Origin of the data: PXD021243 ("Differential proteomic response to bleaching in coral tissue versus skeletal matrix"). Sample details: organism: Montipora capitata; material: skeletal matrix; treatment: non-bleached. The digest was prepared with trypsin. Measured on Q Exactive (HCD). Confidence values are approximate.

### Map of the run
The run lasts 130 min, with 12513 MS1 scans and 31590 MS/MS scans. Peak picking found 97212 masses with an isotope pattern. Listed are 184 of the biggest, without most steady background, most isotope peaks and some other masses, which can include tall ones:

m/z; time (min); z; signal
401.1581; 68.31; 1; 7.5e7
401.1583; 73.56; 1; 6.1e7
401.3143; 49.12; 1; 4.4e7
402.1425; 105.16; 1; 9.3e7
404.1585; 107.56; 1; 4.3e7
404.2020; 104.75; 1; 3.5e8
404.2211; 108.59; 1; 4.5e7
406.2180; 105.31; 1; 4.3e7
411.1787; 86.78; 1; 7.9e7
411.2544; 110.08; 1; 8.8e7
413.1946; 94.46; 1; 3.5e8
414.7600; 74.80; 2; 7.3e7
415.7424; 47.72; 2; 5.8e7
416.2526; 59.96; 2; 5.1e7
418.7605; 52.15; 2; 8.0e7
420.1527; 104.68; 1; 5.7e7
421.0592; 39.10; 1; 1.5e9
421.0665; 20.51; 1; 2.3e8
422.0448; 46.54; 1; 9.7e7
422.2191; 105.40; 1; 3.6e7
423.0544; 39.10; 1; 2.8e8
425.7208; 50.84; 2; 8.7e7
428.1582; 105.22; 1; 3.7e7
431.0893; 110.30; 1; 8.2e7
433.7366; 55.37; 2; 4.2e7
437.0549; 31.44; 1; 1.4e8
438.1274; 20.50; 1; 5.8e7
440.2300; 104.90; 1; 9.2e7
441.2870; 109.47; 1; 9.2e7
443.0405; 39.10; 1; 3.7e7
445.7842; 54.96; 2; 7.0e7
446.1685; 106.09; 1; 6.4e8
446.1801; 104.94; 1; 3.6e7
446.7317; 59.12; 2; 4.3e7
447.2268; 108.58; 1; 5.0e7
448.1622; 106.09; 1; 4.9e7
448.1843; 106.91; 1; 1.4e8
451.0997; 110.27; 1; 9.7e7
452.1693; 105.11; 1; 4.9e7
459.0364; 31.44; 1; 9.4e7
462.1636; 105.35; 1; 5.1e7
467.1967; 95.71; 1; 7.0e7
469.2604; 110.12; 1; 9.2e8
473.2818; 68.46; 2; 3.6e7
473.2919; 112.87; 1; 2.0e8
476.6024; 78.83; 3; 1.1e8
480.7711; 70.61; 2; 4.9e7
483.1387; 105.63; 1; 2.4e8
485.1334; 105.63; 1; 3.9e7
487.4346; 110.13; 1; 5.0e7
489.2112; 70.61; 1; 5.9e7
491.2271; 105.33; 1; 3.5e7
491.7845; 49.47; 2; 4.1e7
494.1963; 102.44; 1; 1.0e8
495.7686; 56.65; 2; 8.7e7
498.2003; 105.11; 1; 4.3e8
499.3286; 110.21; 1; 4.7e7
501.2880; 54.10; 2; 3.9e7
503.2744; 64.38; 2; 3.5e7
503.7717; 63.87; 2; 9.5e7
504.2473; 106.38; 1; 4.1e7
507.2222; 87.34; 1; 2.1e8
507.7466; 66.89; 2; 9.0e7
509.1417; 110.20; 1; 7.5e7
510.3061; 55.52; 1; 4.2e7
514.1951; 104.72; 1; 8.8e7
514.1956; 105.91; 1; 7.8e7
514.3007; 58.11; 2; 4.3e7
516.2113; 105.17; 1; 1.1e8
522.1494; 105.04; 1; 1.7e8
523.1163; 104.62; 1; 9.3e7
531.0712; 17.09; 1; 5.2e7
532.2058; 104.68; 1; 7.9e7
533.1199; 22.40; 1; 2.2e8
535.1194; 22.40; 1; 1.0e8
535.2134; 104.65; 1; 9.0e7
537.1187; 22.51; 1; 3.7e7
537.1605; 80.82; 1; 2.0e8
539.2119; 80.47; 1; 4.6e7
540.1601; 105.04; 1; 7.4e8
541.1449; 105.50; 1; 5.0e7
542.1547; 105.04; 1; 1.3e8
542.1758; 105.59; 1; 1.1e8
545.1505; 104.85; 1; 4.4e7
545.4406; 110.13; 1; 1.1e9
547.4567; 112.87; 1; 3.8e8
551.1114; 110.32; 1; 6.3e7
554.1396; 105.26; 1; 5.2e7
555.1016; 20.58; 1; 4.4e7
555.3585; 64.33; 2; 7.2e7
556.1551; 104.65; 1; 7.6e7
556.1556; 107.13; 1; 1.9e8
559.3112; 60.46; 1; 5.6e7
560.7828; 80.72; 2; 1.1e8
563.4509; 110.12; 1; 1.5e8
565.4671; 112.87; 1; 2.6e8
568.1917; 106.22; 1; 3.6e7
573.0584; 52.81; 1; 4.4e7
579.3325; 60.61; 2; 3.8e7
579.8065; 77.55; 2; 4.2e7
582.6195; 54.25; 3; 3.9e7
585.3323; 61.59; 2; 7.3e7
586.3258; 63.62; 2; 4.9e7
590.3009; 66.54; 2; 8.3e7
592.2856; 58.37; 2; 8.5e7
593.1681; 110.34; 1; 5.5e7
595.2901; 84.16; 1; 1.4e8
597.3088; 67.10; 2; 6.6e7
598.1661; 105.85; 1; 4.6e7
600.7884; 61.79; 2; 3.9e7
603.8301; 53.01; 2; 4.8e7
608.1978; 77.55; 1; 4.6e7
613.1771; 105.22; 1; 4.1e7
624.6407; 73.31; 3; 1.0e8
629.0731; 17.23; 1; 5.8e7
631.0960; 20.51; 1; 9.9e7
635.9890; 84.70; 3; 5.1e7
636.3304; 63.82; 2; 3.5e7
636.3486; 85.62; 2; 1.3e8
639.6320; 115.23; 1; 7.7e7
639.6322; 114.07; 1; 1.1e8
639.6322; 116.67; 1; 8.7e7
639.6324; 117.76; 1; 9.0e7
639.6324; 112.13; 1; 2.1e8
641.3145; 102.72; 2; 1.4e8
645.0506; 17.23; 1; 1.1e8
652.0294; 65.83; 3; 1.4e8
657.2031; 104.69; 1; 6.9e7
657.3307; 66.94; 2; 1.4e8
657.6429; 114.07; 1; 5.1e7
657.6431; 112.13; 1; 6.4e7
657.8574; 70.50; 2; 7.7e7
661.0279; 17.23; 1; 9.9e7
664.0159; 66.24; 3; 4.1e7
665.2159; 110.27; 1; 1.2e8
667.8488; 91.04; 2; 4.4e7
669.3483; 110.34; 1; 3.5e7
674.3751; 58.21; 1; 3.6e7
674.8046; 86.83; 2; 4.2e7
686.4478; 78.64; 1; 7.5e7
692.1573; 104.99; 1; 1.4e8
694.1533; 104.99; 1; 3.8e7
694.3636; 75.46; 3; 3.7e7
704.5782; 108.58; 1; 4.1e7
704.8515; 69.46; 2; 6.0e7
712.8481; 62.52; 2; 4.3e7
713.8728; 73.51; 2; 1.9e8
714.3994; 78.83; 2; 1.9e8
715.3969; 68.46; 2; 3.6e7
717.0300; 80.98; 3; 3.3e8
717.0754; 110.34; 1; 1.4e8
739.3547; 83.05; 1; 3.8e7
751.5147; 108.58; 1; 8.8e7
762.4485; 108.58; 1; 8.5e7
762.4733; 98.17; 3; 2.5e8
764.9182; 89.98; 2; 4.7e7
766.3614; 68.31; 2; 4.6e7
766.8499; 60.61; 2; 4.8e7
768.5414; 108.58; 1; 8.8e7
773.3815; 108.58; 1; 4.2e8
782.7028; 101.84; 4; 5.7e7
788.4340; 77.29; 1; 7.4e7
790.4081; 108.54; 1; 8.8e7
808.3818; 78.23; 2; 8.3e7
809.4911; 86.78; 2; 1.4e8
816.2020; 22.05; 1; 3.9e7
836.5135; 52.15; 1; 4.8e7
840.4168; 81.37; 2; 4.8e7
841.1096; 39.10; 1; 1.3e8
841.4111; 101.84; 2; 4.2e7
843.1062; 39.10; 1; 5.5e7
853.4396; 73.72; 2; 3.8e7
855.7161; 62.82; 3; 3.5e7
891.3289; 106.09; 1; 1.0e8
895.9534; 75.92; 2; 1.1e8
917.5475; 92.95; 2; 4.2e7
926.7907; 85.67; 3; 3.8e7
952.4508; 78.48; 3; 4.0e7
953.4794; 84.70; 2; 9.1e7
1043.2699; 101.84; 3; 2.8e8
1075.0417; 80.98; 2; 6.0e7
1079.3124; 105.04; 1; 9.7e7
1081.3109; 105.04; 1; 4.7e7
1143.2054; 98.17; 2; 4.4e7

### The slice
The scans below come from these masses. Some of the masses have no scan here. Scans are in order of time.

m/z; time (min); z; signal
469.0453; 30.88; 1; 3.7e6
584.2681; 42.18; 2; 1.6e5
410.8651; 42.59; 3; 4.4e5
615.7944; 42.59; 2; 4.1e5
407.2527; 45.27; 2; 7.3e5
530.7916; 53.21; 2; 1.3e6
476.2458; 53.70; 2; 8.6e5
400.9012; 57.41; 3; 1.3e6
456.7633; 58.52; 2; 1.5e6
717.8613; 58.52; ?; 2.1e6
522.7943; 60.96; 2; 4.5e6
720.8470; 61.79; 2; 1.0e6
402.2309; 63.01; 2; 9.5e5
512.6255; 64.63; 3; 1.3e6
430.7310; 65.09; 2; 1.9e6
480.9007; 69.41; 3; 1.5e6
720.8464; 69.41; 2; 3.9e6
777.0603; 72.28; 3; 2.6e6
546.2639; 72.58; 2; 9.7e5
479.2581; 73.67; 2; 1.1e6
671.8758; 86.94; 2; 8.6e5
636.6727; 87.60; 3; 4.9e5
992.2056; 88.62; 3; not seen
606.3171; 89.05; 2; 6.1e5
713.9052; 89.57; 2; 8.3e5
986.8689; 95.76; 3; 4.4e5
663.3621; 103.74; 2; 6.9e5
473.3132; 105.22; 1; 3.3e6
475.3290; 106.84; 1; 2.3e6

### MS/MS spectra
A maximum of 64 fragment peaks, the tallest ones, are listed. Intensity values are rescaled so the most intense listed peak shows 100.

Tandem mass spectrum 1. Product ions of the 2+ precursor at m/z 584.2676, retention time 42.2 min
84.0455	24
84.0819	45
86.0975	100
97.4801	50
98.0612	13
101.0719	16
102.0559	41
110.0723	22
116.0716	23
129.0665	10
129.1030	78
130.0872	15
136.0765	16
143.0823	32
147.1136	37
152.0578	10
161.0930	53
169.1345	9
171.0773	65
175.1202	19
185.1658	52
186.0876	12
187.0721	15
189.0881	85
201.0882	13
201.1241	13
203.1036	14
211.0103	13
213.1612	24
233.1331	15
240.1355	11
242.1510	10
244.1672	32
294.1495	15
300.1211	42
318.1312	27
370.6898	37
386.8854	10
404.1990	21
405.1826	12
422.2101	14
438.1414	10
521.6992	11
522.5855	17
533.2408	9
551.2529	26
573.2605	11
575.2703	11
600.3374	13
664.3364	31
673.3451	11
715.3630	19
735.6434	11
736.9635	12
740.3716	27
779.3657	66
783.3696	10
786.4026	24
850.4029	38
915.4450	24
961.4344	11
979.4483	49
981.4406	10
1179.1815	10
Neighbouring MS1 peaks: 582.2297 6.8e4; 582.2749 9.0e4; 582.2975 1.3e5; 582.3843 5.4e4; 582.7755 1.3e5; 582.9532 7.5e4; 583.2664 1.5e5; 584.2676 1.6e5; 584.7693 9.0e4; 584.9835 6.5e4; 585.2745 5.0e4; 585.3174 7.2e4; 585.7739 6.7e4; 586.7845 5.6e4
Proposed peptide: STEADLEQM[+15.9949]K - almost certain, 99%
Explained peaks:
ion	m/z
imm(E-H2O)	84.0455
imm(K-NH3)	84.0819
imm(L/I)	86.0975
imm(Q)	101.0719
imm(E)	102.0559
y(1)-H2O	129.1030
y(1)-NH3	130.0872
y(1)	147.1136
a(2)	161.0930
b(2)-H2O	171.0773
int. AD	187.0721
b(2)	189.0881
int. EA	201.0882
y(2)	294.1495
b(3)-H2O	300.1211
b(3)	318.1312
y(3)-H2O	404.1990
y(3)-NH3	405.1826
y(3)	422.2101
y(4)-H2O	533.2408
y(4)	551.2529
y(5)-CH4SO	600.3374
y(5)	664.3364
y(6)-CH4SO	715.3630
y(6)	779.3657
y(7)-CH4SO	786.4026
y(7)	850.4029
y(8)-CH4SO	915.4450
y(8)-H2O	961.4344
y(8)	979.4483

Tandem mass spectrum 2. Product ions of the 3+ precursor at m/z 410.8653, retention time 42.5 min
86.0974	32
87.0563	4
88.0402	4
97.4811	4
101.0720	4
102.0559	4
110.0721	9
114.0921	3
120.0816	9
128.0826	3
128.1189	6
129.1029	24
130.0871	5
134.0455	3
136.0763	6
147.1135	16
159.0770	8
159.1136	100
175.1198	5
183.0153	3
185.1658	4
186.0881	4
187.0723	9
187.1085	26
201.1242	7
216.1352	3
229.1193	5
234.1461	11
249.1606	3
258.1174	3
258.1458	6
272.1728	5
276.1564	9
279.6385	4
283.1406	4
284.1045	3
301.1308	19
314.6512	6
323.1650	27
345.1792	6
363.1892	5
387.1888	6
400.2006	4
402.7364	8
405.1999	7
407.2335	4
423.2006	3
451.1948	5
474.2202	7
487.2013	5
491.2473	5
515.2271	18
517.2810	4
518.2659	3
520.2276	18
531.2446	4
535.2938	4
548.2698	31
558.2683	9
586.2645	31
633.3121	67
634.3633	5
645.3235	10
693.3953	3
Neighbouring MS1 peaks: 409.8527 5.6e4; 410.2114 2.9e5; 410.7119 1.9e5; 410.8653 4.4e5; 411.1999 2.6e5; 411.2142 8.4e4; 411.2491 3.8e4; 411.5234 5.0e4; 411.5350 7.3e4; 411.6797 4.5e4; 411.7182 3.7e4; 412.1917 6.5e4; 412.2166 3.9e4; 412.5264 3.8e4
Proposed peptide: YHVDAPGQESK - almost certain, 99%
Explained peaks:
ion	m/z
imm(D)	88.0402
imm(Q)	101.0720
imm(E)	102.0559
imm(H)	110.0721
y(1)-H2O	129.1029
y(1)-NH3	130.0871
imm(Y)	136.0763
y(1)	147.1135
y(2)-H2O	216.1352
y(2)	234.1461
b(4)(2+)	258.1174
int. PGQ	283.1406
b(2)	301.1308
y(6)-NH3(2+)	314.6512
y(6)(2+)	323.1650
y(3)-H2O	345.1792
y(3)	363.1892
b(3)	400.2006
int. HVDA	423.2006
y(4)-NH3	474.2202
y(4)	491.2473
b(4)	515.2271
y(5)-NH3	531.2446
y(5)	548.2698
a(5)	558.2683
b(5)	586.2645
y(6)	645.3235

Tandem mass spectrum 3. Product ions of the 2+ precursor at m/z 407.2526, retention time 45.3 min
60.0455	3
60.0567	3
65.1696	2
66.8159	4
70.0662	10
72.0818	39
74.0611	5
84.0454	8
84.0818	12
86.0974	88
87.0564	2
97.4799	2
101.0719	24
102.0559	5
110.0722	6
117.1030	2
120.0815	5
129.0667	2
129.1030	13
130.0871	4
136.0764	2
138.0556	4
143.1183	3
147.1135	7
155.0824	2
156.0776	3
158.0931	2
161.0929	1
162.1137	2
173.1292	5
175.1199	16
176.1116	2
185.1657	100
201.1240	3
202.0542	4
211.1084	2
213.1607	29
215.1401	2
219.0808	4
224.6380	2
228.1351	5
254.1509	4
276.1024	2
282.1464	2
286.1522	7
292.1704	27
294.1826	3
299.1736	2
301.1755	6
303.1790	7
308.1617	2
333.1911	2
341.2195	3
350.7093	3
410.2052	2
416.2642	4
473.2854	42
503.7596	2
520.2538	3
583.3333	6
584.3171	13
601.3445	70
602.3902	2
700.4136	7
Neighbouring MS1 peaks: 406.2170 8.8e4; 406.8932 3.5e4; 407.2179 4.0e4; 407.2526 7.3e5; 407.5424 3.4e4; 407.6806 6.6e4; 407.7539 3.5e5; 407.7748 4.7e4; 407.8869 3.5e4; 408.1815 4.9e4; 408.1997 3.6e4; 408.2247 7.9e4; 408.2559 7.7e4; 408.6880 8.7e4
Proposed peptide: LVQGLQR - almost certain, 99%
Explained peaks:
ion	m/z
imm(V)	72.0818
imm(Q-NH3)	84.0454
imm(L/I)	86.0974
imm(Q)	101.0719
y(1)-NH3	158.0931
y(1)	175.1199
a(2)	185.1657
b(2)	213.1607
int. VQ	228.1351
y(2)-NH3	286.1522
int. QGL	299.1736
y(5)(2+)	301.1755
y(2)	303.1790
b(3)	341.2195
y(6)(2+)	350.7093
y(3)	416.2642
y(4)	473.2854
y(5)-NH3	584.3171
y(5)	601.3445
y(6)	700.4136

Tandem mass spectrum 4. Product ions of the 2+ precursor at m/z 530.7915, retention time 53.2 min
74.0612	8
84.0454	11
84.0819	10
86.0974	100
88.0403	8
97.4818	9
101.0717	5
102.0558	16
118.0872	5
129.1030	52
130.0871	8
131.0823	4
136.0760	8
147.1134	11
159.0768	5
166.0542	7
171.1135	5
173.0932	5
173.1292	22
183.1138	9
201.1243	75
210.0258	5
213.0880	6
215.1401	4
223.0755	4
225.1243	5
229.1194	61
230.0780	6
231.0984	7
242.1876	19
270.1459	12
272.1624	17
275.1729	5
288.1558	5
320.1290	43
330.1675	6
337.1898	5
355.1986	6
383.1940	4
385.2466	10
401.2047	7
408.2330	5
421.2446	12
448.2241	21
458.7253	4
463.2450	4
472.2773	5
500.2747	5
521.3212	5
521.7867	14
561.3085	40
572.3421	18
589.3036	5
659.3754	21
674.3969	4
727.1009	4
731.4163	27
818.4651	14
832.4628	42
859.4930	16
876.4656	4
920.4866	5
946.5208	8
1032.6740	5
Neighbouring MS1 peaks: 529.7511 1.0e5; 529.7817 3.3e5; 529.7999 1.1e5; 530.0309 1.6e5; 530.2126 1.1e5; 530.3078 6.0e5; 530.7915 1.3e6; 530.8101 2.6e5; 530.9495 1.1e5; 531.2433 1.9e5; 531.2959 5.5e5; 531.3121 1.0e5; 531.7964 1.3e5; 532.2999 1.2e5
Proposed peptide: VETGIIKPGM[+15.9949] - about even, 50% / VETGILKPGM[+15.9949] - about even, 50%
Leucine and isoleucine cannot be told apart here.
Explained peaks for the first candidate:
ion	m/z
imm(T)	74.0612
imm(E-H2O)	84.0454
imm(K-NH3)	84.0819
imm(L/I)	86.0974
imm(E)	102.0558
y(2)-CH4SO	159.0768
y(1)	166.0542
int. GI	171.1135
a(2)	201.1243
int. ET-H2O	213.0880
y(2)	223.0755
b(2)	229.1194
int. ET	231.0984
int. IK	242.1876
int. TGI	272.1624
y(3)	320.1290
b(3)	330.1675
int. TGII	385.2466
int. ETGI	401.2047
y(4)	448.2241
a(5)	472.2773
b(5)	500.2747
p-H2O(2+)	521.7867
y(5)	561.3085
y(6)	674.3969
y(7)	731.4163
y(8)	832.4628

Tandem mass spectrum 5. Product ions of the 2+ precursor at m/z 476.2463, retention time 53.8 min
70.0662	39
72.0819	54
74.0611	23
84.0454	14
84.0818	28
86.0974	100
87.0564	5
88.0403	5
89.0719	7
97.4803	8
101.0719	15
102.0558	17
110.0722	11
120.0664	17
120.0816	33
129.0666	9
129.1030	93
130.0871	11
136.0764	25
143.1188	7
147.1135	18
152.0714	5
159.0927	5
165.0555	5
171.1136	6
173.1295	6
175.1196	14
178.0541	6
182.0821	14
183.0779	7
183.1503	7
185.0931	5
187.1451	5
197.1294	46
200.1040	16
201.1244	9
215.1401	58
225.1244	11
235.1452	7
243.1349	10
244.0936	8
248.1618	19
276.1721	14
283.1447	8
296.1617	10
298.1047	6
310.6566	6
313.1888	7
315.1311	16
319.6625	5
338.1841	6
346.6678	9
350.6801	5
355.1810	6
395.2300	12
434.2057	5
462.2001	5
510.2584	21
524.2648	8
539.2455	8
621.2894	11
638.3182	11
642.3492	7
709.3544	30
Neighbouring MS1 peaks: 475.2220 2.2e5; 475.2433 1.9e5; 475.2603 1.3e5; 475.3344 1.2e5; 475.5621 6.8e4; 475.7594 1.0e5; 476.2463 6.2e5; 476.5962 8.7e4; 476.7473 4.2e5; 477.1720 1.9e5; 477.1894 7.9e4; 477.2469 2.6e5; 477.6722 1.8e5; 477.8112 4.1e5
Proposed peptide: EIAQDFKT - almost certain, 99%
Explained peaks:
ion	m/z
imm(T)	74.0611
imm(E-H2O)	84.0454
imm(K-NH3)	84.0818
imm(L/I)	86.0974
imm(D)	88.0403
imm(Q)	101.0719
a(1)	102.0558
y(1)	120.0664
imm(F)	120.0816
a(2)	215.1401
b(2)-H2O	225.1244
b(2)	243.1349
y(2)	248.1618
b(3)-H2O	296.1617
y(5)-H2O(2+)	310.6566
int. IAQ	313.1888
int. AQD	315.1311
y(5)(2+)	319.6625
y(6)-NH3(2+)	346.6678
y(6)(2+)	355.1810
y(3)	395.2300
int. AQDF	462.2001
y(4)	510.2584
b(5)-H2O	539.2455
y(5)-NH3	621.2894
y(5)	638.3182
y(6)	709.3544

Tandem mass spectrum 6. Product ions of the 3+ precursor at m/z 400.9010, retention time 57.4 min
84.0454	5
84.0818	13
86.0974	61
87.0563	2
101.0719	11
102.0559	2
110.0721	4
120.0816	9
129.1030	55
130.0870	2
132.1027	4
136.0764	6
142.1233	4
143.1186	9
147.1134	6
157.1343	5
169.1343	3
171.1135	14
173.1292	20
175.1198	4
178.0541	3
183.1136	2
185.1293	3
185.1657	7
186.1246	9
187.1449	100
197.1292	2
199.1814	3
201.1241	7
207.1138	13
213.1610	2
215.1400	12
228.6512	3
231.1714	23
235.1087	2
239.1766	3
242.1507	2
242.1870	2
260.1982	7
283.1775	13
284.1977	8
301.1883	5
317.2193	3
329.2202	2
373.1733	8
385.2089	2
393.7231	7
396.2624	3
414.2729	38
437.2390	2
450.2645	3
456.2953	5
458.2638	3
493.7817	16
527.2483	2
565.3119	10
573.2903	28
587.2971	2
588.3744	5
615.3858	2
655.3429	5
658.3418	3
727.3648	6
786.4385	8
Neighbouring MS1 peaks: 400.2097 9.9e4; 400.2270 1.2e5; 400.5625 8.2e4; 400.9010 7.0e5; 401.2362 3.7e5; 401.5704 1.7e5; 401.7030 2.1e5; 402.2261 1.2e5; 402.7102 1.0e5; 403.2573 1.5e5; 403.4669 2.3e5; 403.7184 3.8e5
Proposed peptide: TISLKEDPGKL - almost certain, 99%
Explained peaks:
ion	m/z
imm(E-H2O)	84.0454
imm(K-NH3)	84.0818
imm(L/I)	86.0974
imm(E)	102.0559
y(1)	132.1027
int. IS-CO	173.1292
int. IS-H2O	183.1136
int. GK	186.1246
a(2)	187.1449
b(2)-H2O	197.1292
int. IS	201.1241
b(2)	215.1400
y(2)-H2O	242.1870
y(2)	260.1982
int. PGK	283.1775
y(3)	317.2193
int. SLK	329.2202
int. KED	373.1733
b(7)-H2O(2+)	385.2089
y(7)(2+)	393.7231
y(4)-H2O	396.2624
y(4)	414.2729
y(8)(2+)	450.2645
int. SLKE	458.2638
y(9)(2+)	493.7817
y(6)	658.3418
y(7)	786.4385

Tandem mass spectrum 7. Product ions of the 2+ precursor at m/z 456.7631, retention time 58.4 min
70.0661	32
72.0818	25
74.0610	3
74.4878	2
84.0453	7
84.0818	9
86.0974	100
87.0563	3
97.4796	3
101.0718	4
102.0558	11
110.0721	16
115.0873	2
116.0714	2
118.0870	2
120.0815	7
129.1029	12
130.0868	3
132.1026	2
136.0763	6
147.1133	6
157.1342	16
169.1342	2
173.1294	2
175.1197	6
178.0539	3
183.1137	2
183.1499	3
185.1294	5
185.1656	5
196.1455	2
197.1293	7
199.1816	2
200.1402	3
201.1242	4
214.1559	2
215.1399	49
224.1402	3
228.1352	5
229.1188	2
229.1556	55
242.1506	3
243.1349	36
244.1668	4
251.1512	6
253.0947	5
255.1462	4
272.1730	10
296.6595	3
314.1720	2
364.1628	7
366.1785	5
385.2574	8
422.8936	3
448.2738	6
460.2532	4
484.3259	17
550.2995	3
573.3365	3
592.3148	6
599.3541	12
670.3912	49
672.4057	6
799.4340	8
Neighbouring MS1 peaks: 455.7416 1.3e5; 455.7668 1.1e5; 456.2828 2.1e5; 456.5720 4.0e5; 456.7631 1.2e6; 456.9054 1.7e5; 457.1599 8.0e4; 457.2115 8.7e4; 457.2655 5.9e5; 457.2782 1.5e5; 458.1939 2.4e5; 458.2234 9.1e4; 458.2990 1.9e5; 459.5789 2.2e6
Proposed peptide: LEADVLPR - almost certain, 99%
Explained peaks:
ion	m/z
imm(P)	70.0661
imm(V)	72.0818
imm(E-H2O)	84.0453
imm(L/I)	86.0974
imm(E)	102.0558
y(1)	175.1197
a(2)	215.1399
b(2)	243.1349
y(2)-NH3	255.1462
y(2)	272.1730
b(3)	314.1720
y(3)	385.2574
y(4)	484.3259
y(5)	599.3541
y(6)	670.3912
y(7)	799.4340

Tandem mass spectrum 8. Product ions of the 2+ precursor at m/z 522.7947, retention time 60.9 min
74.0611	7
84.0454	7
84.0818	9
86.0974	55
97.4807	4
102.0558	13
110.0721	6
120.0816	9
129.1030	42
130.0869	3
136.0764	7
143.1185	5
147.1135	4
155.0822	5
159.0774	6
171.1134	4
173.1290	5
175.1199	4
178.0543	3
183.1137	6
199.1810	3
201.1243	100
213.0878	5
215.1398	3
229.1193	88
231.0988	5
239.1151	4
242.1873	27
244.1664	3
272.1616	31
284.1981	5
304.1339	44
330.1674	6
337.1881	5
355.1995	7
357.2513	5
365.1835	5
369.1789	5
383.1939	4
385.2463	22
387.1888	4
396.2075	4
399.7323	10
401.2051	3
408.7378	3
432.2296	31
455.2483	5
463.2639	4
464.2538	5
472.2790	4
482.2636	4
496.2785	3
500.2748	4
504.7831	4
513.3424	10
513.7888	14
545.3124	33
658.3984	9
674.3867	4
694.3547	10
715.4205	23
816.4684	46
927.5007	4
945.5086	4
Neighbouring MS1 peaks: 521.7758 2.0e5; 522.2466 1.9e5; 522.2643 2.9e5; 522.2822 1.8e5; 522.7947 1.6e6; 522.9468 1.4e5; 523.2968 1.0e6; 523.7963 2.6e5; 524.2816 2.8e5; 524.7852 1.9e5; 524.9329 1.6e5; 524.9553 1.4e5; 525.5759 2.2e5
Proposed peptide: VETGIIKPGM - about even, 50% / VETGILKPGM - about even, 50%
Leucine and isoleucine cannot be told apart here.
Explained peaks for the first candidate:
ion	m/z
imm(T)	74.0611
imm(E-H2O)	84.0454
imm(K-NH3)	84.0818
imm(L/I)	86.0974
imm(E)	102.0558
int. GI-CO	143.1185
int. PG	155.0822
int. TG	159.0774
int. GI	171.1134
a(2)	201.1243
int. ET-H2O	213.0878
b(2)	229.1193
int. ET	231.0988
int. IK	242.1873
int. TGI	272.1616
int. GII	284.1981
y(3)	304.1339
b(3)	330.1674
b(4)-H2O	369.1789
int. TGII	385.2463
b(4)	387.1888
y(8)-H2O(2+)	399.7323
int. ETGI	401.2051
y(8)(2+)	408.7378
y(4)	432.2296
y(9)-H2O(2+)	464.2538
a(5)	472.2790
b(5)-H2O	482.2636
b(5)	500.2748
p-H2O(2+)	513.7888
y(5)	545.3124
y(6)	658.3984
y(7)	715.4205
y(8)	816.4684
y(9)-H2O	927.5007
y(9)	945.5086

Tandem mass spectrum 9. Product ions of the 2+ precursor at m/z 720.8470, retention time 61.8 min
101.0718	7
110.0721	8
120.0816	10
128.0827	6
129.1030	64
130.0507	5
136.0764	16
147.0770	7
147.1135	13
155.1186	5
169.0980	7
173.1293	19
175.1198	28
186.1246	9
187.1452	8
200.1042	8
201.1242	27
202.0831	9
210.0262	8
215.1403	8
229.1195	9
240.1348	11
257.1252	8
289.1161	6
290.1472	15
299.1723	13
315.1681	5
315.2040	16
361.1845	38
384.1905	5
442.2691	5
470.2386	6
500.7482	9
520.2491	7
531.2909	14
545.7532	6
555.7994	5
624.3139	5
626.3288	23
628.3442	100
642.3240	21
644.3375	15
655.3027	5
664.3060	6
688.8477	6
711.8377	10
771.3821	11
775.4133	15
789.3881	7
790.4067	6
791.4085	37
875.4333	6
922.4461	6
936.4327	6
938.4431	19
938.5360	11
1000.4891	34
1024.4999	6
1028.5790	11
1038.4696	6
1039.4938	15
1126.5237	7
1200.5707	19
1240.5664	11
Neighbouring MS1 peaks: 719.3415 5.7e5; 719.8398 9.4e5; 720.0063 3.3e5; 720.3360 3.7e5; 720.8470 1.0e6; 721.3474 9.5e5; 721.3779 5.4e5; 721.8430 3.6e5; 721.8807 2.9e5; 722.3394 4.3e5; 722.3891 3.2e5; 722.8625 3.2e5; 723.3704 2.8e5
Proposed peptide: LSGGSTMYPGISDR - almost certain, 99%
Explained peaks:
ion	m/z
imm(Y)	136.0764
a(2)	173.1293
y(1)	175.1198
b(2)	201.1242
int. SGG	202.0831
b(3)-H2O	240.1348
int. SGGS	289.1161
y(2)	290.1472
b(4)	315.1681
b(5)-H2O	384.1905
y(9)(2+)	520.2491
y(6)-H2O	626.3288
y(6)	644.3375
y(13)-H2O(2+)	655.3027
y(13)(2+)	664.3060
p-H2O(2+)	711.8377
y(7)-H2O	789.3881
y(8)	938.4431
y(9)	1039.4938
y(10)	1126.5237
y(12)	1240.5664

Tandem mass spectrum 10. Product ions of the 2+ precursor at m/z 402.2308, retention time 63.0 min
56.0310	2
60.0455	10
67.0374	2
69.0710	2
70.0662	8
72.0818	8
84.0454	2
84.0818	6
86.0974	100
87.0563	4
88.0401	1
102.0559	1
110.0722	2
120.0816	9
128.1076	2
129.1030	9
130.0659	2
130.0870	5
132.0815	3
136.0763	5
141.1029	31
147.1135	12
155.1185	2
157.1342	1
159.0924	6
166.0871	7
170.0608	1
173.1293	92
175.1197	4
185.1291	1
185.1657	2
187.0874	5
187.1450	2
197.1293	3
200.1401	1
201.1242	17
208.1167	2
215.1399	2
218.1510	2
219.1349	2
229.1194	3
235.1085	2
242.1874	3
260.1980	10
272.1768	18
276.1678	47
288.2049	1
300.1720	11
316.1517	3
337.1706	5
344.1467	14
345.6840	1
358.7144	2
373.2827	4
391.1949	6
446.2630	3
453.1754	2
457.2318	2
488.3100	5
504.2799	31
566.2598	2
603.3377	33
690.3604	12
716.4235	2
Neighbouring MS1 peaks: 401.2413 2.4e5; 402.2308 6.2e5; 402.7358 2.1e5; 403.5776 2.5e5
Proposed peptide: SIDLDIK - less likely, 15% / SLDDIIK - less likely, 10% / SLDDLLK - less likely, 10% / SIDDLLK - less likely, 10%
Explained peaks for the first candidate:
ion	m/z
a(1)	60.0455
imm(K-NH3)	84.0818
imm(L/I)	86.0974
imm(D)	88.0401
y(1)-H2O	129.1030
y(1)-NH3	130.0870
y(1)	147.1135
a(2)	173.1293
b(2)	201.1242
int. ID	229.1194
y(2)-H2O	242.1874
y(2)	260.1980
b(3)	316.1517
int. DLD	344.1467
y(6)(2+)	358.7144
int. IDLD	457.2318
y(4)	488.3100
y(5)	603.3377
y(6)	716.4235

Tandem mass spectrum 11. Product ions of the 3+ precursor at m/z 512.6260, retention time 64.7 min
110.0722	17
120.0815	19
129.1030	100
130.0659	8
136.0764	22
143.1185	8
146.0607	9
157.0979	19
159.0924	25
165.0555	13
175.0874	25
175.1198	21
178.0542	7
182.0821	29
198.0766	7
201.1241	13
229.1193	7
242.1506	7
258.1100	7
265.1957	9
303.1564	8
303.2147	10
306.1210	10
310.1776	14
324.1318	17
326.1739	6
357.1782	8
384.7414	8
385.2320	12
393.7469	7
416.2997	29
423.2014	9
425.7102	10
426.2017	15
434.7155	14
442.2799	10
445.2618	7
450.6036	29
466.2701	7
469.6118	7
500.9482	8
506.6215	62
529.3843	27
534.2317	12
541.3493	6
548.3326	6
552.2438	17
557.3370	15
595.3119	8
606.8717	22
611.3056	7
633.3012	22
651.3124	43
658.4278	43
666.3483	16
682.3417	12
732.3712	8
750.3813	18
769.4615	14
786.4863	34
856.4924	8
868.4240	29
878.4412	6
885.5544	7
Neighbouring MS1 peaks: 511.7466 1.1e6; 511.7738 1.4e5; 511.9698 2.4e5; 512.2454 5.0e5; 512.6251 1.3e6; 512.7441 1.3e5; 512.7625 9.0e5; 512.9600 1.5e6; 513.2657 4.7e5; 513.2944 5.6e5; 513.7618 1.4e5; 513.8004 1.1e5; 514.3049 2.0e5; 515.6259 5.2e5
Proposed peptide: EGHVEVVQELLKR - almost certain, 99%
Explained peaks:
ion	m/z
imm(H)	110.0722
y(1)	175.1198
int. VE-CO	201.1241
int. VE	229.1193
int. QE	258.1100
y(4)(2+)	265.1957
y(2)	303.2147
b(3)-H2O	306.1210
b(3)	324.1318
int. VQE	357.1782
y(6)-H2O(2+)	384.7414
y(6)-NH3(2+)	385.2320
y(6)(2+)	393.7469
y(3)	416.2997
b(4)	423.2014
y(11)(3+)	450.6036
y(12)(3+)	469.6118
p-H2O(3+)	506.6215
y(4)	529.3843
b(5)-H2O	534.2317
y(9)-H2O(2+)	548.3326
b(5)	552.2438
y(9)(2+)	557.3370
y(10)(2+)	606.8717
b(6)-H2O	633.3012
b(6)	651.3124
y(5)	658.4278
b(7)-H2O	732.3712
b(7)	750.3813
y(6)-NH3	769.4615
y(6)	786.4863
b(8)	878.4412
y(7)	885.5544

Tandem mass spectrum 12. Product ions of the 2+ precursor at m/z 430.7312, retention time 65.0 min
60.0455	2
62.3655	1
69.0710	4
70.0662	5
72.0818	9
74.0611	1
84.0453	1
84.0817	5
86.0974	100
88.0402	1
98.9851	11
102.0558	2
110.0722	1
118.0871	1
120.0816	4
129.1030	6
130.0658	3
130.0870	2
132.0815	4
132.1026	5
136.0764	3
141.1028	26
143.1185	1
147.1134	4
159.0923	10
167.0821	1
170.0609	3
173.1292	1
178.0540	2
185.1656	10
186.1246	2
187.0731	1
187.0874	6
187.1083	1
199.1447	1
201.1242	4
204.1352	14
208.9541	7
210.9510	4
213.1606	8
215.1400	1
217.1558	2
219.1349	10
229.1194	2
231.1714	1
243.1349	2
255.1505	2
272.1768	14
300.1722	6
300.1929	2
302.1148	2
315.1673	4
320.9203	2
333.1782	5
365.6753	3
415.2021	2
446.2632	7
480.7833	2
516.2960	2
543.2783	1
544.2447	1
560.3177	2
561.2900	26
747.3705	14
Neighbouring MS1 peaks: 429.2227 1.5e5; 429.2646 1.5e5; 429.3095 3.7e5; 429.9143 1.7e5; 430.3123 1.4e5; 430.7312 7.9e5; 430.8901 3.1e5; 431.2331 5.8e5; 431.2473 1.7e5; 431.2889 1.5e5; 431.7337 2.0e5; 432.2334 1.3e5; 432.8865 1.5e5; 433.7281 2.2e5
Proposed peptide: no confident match

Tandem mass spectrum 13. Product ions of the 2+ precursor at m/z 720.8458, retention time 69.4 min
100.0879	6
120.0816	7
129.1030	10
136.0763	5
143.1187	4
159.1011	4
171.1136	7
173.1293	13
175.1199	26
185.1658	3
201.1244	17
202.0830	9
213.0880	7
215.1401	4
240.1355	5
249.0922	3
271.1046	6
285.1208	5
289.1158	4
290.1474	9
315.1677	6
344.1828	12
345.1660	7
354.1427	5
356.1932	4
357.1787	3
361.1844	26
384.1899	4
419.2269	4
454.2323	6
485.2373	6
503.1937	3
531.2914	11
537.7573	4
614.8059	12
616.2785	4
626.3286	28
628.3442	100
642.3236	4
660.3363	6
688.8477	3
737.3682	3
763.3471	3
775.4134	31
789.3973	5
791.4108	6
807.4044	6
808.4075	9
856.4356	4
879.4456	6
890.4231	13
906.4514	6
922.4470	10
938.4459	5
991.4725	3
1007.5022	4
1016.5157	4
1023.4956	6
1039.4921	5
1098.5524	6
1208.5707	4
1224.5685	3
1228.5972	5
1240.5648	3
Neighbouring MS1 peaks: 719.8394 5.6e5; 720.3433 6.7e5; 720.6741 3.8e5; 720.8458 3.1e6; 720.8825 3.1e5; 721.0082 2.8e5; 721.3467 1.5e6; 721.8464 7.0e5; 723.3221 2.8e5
The same precursor as scan 9, but 8 min later. The peaks in common include scan 9's b(2), b(4), y(1), y(2), y(8), y(9) and y(12).
Proposed peptide: LSGGSTMYPGISDR - almost certain, 99%
Explained peaks:
ion	m/z
imm(Y)	136.0763
a(2)	173.1293
y(1)	175.1199
b(2)	201.1244
int. SGG	202.0830
b(3)-H2O	240.1355
int. SGGS	289.1158
y(2)	290.1474
b(4)	315.1677
b(5)-H2O	384.1899
b(6)-H2O	485.2373
b(7)-H2O	616.2785
y(6)-H2O	626.3286
y(7)-H2O	789.3973
y(7)	807.4044
y(8)	938.4459
y(9)	1039.4921
y(12)	1240.5648

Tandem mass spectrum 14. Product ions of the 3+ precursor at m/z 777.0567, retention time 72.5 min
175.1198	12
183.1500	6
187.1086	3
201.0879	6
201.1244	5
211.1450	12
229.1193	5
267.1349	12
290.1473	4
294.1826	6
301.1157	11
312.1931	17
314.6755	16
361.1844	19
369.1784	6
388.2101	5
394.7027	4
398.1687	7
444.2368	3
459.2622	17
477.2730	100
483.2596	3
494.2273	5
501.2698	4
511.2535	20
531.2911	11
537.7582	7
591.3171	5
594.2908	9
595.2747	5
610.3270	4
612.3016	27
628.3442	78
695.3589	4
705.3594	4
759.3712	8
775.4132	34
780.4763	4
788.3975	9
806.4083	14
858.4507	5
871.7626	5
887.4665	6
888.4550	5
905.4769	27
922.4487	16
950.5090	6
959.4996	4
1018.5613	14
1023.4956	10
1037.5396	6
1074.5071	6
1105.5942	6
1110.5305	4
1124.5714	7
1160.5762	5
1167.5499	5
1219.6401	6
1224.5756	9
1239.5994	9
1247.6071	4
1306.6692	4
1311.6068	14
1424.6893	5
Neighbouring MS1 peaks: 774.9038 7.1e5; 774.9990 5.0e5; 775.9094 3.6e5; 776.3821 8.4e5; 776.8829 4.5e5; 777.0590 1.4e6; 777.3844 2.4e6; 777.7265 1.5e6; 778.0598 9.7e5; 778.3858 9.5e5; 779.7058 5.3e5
Proposed peptide: none found

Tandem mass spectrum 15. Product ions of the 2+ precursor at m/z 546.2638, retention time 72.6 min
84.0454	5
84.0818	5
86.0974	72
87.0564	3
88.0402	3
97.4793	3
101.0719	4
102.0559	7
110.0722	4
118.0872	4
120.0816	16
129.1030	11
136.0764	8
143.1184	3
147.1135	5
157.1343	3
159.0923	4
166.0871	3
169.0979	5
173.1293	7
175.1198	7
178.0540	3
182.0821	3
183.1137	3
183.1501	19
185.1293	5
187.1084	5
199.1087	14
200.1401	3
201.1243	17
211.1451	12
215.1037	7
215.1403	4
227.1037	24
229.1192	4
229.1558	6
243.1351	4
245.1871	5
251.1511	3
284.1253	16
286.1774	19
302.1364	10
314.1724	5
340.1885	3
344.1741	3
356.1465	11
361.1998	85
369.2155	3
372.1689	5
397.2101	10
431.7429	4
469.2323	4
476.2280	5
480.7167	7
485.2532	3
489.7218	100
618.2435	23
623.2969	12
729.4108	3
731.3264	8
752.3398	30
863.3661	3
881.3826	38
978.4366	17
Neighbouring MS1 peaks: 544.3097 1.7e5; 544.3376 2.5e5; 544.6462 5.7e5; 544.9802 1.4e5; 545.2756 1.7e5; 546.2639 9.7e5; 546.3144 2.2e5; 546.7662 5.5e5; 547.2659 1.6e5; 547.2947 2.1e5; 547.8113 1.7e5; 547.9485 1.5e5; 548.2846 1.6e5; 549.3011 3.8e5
Proposed peptide: LPEEFDWR - almost certain, 99%
Explained peaks:
ion	m/z
imm(E-H2O)	84.0454
imm(L/I)	86.0974
imm(D)	88.0402
imm(E)	102.0559
imm(F)	120.0816
imm(W)	159.0923
y(1)	175.1198
a(2)	183.1501
int. PE-CO	199.1087
b(2)	211.1451
int. PE	227.1037
b(3)	340.1885
y(2)-NH3	344.1741
int. PEE	356.1465
y(2)	361.1998
b(4)	469.2323
y(3)	476.2280
y(7)-H2O(2+)	480.7167
y(7)(2+)	489.7218
int. PEEFD	618.2435
y(4)	623.2969
b(6)	731.3264
y(5)	752.3398
y(6)-H2O	863.3661
y(6)	881.3826
y(7)	978.4366

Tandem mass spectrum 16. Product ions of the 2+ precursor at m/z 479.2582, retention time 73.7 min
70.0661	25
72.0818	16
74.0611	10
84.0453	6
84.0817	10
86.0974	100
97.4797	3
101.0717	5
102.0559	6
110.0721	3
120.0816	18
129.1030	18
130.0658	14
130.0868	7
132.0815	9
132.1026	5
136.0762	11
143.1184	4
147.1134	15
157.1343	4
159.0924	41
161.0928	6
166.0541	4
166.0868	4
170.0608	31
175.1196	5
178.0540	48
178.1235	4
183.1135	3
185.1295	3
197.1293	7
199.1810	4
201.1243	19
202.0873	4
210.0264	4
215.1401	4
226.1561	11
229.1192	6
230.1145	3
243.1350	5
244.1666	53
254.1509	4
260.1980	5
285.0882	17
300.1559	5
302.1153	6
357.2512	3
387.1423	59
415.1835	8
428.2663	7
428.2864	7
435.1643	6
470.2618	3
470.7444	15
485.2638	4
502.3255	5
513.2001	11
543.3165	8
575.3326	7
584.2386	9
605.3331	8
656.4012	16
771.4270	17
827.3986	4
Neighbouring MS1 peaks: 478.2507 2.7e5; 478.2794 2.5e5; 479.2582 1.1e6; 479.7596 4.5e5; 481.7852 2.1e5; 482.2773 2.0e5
Proposed peptide: WDLDALPK - almost certain, 99%
Explained peaks:
ion	m/z
imm(P)	70.0661
imm(K-NH3)	84.0817
imm(L/I)	86.0974
y(1)-H2O	129.1030
y(1)-NH3	130.0868
y(1)	147.1134
imm(W)	159.0924
y(2)-H2O	226.1561
y(2)	244.1666
int. LDA	300.1559
b(2)	302.1153
y(3)	357.2512
int. DLDA	415.1835
y(4)	428.2864
p-NH3(2+)	470.7444
y(5)	543.3165
y(6)	656.4012
y(7)	771.4270

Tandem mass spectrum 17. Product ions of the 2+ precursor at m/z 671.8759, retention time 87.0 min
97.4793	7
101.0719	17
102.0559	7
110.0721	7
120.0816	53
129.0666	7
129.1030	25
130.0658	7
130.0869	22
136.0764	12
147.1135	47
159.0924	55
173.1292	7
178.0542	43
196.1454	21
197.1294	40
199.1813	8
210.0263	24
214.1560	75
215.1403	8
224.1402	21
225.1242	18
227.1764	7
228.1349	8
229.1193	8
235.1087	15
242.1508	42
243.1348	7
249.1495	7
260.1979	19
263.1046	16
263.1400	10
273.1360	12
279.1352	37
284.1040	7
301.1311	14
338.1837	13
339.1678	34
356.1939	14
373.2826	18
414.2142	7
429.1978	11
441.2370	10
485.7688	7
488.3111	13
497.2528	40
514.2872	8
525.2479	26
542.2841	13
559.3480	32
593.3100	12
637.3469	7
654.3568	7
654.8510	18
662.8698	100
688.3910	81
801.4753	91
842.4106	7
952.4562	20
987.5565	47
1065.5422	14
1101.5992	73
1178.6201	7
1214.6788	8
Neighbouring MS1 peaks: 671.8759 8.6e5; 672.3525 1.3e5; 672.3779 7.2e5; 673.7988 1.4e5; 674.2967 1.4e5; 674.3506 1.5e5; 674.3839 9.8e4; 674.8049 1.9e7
Proposed peptide: QLNWLEADLIK - almost certain, 99%
Explained peaks:
ion	m/z
a(1)	101.0719
imm(E)	102.0559
y(1)-H2O	129.1030
y(1)-NH3	130.0869
y(1)	147.1135
imm(W)	159.0924
int. LI-CO	199.1813
a(2)	214.1560
int. LE-CO	215.1403
b(2)-H2O	224.1402
b(2)-NH3	225.1242
int. LI	227.1764
int. LN	228.1349
int. DL	229.1193
b(2)	242.1508
int. LE	243.1348
y(2)	260.1979
int. NW-CO	273.1360
int. NW	301.1311
b(3)-H2O	338.1837
b(3)-NH3	339.1678
b(3)	356.1939
y(3)	373.2826
int. LNW	414.2142
int. LEAD	429.1978
y(8)-NH3(2+)	485.7688
y(4)	488.3111
b(4)-NH3	525.2479
y(5)	559.3480
b(5)-H2O	637.3469
p-H2O(2+)	662.8698
y(6)	688.3910
y(7)	801.4753
b(8)-H2O	952.4562
y(8)	987.5565
b(9)-H2O	1065.5422
y(9)	1101.5992
b(10)-H2O	1178.6201
y(10)	1214.6788

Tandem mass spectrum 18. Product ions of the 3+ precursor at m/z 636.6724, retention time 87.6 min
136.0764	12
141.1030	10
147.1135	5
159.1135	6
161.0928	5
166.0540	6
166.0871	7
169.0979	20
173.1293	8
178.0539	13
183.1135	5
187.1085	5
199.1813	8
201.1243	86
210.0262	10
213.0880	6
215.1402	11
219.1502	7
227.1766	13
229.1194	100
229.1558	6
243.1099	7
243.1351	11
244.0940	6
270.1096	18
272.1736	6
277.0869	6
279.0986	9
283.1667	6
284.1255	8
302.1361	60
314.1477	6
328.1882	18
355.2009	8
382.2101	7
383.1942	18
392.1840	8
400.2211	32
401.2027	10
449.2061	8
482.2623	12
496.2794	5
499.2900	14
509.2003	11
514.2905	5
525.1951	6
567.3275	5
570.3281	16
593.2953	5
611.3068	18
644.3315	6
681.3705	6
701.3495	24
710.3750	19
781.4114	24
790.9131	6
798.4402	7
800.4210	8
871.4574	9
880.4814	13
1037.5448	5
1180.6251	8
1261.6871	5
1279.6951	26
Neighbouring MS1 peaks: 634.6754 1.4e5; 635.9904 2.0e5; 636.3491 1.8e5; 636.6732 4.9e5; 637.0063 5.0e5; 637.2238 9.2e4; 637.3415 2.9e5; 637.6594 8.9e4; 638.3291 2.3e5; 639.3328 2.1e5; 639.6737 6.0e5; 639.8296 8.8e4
Proposed peptide: DLVPGDIVEVAVGDKVPAD - about even, 50% / DIVPGDIVEVAVGDKVPAD - about even, 50%
Leucine and isoleucine cannot be told apart here.
Explained peaks for the first candidate:
ion	m/z
int. PA-CO	141.1030
int. PA	169.0979
a(2)	201.1243
b(2)	229.1194
int. PGD	270.1096
y(3)-H2O	284.1255
y(3)	302.1361
b(3)	328.1882
y(4)-H2O	383.1942
int. VGDK	400.2211
y(4)	401.2027
b(5)	482.2623
int. PGDIVE	611.3068
y(6)	644.3315
y(7)	701.3495
b(7)	710.3750
y(16)(2+)	790.9131
y(8)	800.4210
y(9)	871.4574
b(10)	1037.5448
y(12)-H2O	1180.6251

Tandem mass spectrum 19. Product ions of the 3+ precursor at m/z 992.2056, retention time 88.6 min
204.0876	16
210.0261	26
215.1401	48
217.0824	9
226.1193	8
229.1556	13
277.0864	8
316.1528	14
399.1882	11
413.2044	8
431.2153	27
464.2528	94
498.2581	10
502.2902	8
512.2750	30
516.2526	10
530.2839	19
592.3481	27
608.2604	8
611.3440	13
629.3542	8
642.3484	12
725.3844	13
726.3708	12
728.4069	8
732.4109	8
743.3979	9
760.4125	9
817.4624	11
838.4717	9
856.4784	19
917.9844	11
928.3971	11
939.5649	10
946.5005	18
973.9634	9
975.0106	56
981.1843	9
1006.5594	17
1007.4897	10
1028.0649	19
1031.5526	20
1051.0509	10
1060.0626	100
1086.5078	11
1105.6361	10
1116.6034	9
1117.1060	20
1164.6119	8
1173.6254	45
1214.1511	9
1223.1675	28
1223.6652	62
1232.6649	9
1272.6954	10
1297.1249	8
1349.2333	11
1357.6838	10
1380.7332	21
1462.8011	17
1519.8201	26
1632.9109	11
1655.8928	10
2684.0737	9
Proposed peptide: TITDVVNIGIGGSDLGPLM[+15.9949]VTEALKPYGK - almost certain, 98%
Explained peaks:
ion	m/z
b(2)	215.1401
int. TD	217.0824
int. TDV	316.1528
b(4)-H2O	413.2044
b(4)	431.2153
y(4)	464.2528
a(5)	502.2902
b(5)-H2O	512.2750
b(5)	530.2839
y(5)	592.3481
b(6)-H2O	611.3440
b(6)	629.3542
b(7)-H2O	725.3844
b(7)-NH3	726.3708
b(7)	743.3979
y(14)(2+)	760.4125
b(8)-H2O	838.4717
b(8)	856.4784
y(17)(2+)	917.9844
y(18)(2+)	946.5005
y(19)(2+)	975.0106
y(9)	1006.5594
y(21)-CH4SO(2+)	1028.0649
y(20)(2+)	1031.5526
y(21)-H2O(2+)	1051.0509
y(21)(2+)	1060.0626
y(10)	1105.6361
y(22)(2+)	1116.6034
y(22)(2+) 13C	1117.1060
y(23)-H2O(2+)	1164.6119
y(23)(2+)	1173.6254
y(24)-H2O(2+)	1214.1511
y(24)(2+)	1223.1675
y(24)(2+) 13C	1223.6652
y(25)(2+)	1272.6954
y(27)(2+)	1380.7332
y(13)	1462.8011
y(14)	1519.8201
y(15)	1632.9109

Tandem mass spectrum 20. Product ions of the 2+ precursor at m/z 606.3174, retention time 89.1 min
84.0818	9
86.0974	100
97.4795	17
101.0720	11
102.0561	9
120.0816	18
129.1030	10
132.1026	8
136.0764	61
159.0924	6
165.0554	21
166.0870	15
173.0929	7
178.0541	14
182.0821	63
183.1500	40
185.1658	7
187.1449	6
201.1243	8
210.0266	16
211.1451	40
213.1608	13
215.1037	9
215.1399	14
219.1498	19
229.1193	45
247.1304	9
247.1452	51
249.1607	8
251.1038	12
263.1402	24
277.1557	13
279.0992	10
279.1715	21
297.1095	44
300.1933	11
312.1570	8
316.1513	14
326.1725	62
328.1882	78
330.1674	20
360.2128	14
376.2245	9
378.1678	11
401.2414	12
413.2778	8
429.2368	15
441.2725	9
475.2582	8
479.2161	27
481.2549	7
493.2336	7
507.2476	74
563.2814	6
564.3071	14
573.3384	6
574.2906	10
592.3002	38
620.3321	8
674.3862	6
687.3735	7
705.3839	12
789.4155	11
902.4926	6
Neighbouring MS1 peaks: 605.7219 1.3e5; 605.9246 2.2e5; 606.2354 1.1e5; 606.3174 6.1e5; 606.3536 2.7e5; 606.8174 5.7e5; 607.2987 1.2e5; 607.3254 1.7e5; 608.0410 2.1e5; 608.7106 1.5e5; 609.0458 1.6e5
Proposed peptide: ITDVYIPLDY - almost certain, 99%
Explained peaks:
ion	m/z
imm(L/I)	86.0974
imm(Y)	136.0764
y(1)	182.0821
a(2)	187.1449
b(2)	215.1399
y(2)-H2O	279.0992
y(2)	297.1095
b(3)-H2O	312.1570
int. TDV	316.1513
int. PLD	326.1725
b(3)	330.1674
int. VYI	376.2245
int. DVY	378.1678
a(4)	401.2414
b(4)	429.2368
int. TDVY	479.2161
y(4)	507.2476
a(5)	564.3071
b(5)-H2O	574.2906
b(5)	592.3002
y(5)	620.3321
b(6)-H2O	687.3735
b(6)	705.3839

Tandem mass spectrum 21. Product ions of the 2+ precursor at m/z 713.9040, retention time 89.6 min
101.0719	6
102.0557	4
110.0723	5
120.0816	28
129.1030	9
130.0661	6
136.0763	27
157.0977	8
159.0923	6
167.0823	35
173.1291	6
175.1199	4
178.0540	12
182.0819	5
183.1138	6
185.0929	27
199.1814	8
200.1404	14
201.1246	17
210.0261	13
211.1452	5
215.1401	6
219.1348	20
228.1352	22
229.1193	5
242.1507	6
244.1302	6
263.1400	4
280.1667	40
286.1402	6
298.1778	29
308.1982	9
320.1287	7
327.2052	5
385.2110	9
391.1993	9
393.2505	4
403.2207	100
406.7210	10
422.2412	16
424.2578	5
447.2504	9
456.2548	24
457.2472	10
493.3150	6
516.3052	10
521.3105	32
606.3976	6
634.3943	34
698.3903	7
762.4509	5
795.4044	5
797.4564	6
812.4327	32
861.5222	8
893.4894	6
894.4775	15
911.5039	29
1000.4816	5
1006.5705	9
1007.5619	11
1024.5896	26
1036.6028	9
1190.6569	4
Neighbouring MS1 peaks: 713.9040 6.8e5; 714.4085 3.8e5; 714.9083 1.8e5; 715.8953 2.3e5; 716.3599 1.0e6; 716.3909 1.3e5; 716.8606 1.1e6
Proposed peptide: QVYPPINVLPSLS - almost certain, 99%
Explained peaks:
ion	m/z
a(1)	101.0719
imm(Y)	136.0763
int. PS-CO	157.0977
int. PS-H2O	167.0823
int. PS	185.0929
a(2)	200.1404
y(2)-H2O	201.1246
int. PI	211.1452
y(2)	219.1348
b(2)	228.1352
int. VY	263.1400
int. LPS-H2O	280.1667
int. LPS	298.1778
int. PPI	308.1982
int. INV	327.2052
y(4)-H2O	385.2110
b(3)	391.1993
y(4)	403.2207
int. PPIN	422.2412
int. PINV	424.2578
int. VYPP	457.2472
y(5)	516.3052
int. PPINV	521.3105
int. PPINVL	634.3943
b(6)	698.3903
b(7)-NH3	795.4044
b(7)	812.4327
b(8)-H2O	893.4894
b(8)-NH3	894.4775
b(8)	911.5039
b(9)-H2O	1006.5705
b(9)-NH3	1007.5619
b(9)	1024.5896
y(10)	1036.6028
b(11)-H2O	1190.6569

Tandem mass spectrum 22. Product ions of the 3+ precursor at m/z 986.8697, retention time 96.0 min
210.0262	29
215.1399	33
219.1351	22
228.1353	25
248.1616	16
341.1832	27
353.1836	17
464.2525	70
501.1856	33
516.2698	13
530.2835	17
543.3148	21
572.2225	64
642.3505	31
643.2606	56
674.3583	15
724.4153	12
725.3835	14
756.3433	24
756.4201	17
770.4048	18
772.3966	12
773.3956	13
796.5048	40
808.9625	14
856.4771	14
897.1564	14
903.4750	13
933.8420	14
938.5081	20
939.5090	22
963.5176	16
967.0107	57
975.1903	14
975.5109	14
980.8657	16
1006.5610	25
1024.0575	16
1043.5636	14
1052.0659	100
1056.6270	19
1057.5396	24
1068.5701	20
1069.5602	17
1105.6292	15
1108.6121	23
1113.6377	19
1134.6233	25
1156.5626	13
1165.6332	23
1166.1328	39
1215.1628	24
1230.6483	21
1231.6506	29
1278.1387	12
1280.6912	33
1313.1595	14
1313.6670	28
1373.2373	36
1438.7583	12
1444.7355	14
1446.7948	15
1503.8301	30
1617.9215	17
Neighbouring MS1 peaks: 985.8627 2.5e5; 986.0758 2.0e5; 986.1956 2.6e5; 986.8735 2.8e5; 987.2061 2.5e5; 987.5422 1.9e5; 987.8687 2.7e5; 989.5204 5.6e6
Against scan 19, the neutral mass is about 16.01 Da lighter. Recurring here: scan 19's b(2), b(5), b(8), y(4), y(9) and y(10). Shifted by that mass, divided by the ion's charge: that scan's y(14) to 1503.8301, y(18)(2+) to 938.5081, y(19)(2+) to 967.0107, y(21)(2+) to 1052.0659, y(22)(2+) to 1108.6121.
Proposed peptide: TITDVVNIGIGGSDLGPLMVTEALKPYGK - highly likely, 90%
Explained peaks:
ion	m/z
b(2)	215.1399
int. GIG	228.1353
y(4)	464.2525
b(5)	530.2835
b(7)-H2O	725.3835
y(15)(2+)	808.9625
b(8)	856.4771
y(18)(2+)	938.5081
y(19)(2+)	967.0107
p-H2O(3+)	980.8657
y(9)	1006.5610
y(21)(2+)	1052.0659
y(10)	1105.6292
y(22)(2+)	1108.6121
y(23)(2+)	1165.6332
y(23)(2+) 13C	1166.1328
y(24)(2+)	1215.1628
b(15)-NH3	1438.7583
y(14)	1503.8301

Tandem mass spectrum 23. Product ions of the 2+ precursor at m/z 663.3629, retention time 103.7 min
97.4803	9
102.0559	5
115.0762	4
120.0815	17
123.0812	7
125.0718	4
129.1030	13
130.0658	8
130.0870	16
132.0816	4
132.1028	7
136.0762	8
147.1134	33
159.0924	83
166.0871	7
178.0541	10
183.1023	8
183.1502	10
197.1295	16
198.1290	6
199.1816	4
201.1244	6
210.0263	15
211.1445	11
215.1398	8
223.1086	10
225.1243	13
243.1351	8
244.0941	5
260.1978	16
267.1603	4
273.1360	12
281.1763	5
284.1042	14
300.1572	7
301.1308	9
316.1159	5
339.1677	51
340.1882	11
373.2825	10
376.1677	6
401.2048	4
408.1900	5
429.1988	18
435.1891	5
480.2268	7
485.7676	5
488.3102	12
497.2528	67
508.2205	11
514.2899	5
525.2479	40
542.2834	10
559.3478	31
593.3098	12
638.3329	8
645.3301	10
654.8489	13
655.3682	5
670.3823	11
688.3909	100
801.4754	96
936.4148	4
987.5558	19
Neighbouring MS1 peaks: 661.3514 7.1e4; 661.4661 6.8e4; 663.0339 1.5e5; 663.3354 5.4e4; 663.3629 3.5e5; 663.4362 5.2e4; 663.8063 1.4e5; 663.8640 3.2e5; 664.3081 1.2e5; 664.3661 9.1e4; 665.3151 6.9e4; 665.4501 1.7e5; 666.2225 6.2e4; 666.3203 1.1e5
Relative to scan 17, the neutral mass is about 17.03 Da lighter. The peaks in common include scan 17's y(1), y(2), y(3), y(4), y(5), y(6), y(7) and y(8). Shifted by that mass: that scan's b(2) to 225.1243, b(3) to 339.1677.
Proposed peptide: [-17.0265]-QLNWLEADLIK - almost certain, 99%
Explained peaks:
ion	m/z
imm(E)	102.0559
y(1)-H2O	129.1030
y(1)-NH3	130.0870
y(1)	147.1134
imm(W)	159.0924
a(2)	197.1295
int. LE-CO	215.1398
b(2)	225.1243
int. LE	243.1351
y(2)	260.1978
int. NW-CO	273.1360
int. ADL	300.1572
int. NW	301.1308
int. EAD	316.1159
b(3)	339.1677
y(3)	373.2825
int. LEAD	429.1988
y(8)-NH3(2+)	485.7676
y(4)	488.3102
a(4)	497.2528
b(4)-NH3	508.2205
b(4)	525.2479
y(5)	559.3478
b(5)	638.3329
p-NH3(2+)	654.8489
y(6)-H2O	670.3823
y(6)	688.3909
y(7)	801.4754
b(8)-NH3	936.4148
y(8)	987.5558

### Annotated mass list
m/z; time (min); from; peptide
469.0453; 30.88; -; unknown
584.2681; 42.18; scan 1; STEADLEQM[+15.9949]K
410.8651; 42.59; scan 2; YHVDAPGQESK
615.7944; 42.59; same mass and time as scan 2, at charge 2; YHVDAPGQESK
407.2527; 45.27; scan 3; LVQGLQR
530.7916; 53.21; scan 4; VETGIIKPGM[+15.9949] (I or L uncertain)
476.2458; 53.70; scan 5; EIAQDFKT
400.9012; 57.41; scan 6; TISLKEDPGKL
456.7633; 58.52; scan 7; LEADVLPR
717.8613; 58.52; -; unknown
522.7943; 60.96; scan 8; VETGIIKPGM (I or L uncertain)
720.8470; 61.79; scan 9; LSGGSTMYPGISDR
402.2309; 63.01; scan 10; SIDLDIK (only a guess)
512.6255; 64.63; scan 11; EGHVEVVQELLKR
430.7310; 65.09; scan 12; unknown
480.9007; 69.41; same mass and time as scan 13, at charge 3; LSGGSTMYPGISDR
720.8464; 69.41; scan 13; LSGGSTMYPGISDR
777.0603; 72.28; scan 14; unknown
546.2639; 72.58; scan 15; LPEEFDWR
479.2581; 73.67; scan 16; WDLDALPK
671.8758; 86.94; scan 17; QLNWLEADLIK
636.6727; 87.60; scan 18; DLVPGDIVEVAVGDKVPAD (I or L uncertain)
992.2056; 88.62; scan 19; TITDVVNIGIGGSDLGPLM[+15.9949]VTEALKPYGK
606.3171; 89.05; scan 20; ITDVYIPLDY
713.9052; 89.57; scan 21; QVYPPINVLPSLS
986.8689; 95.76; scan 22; TITDVVNIGIGGSDLGPLMVTEALKPYGK
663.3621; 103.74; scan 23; [-17.0265]-QLNWLEADLIK
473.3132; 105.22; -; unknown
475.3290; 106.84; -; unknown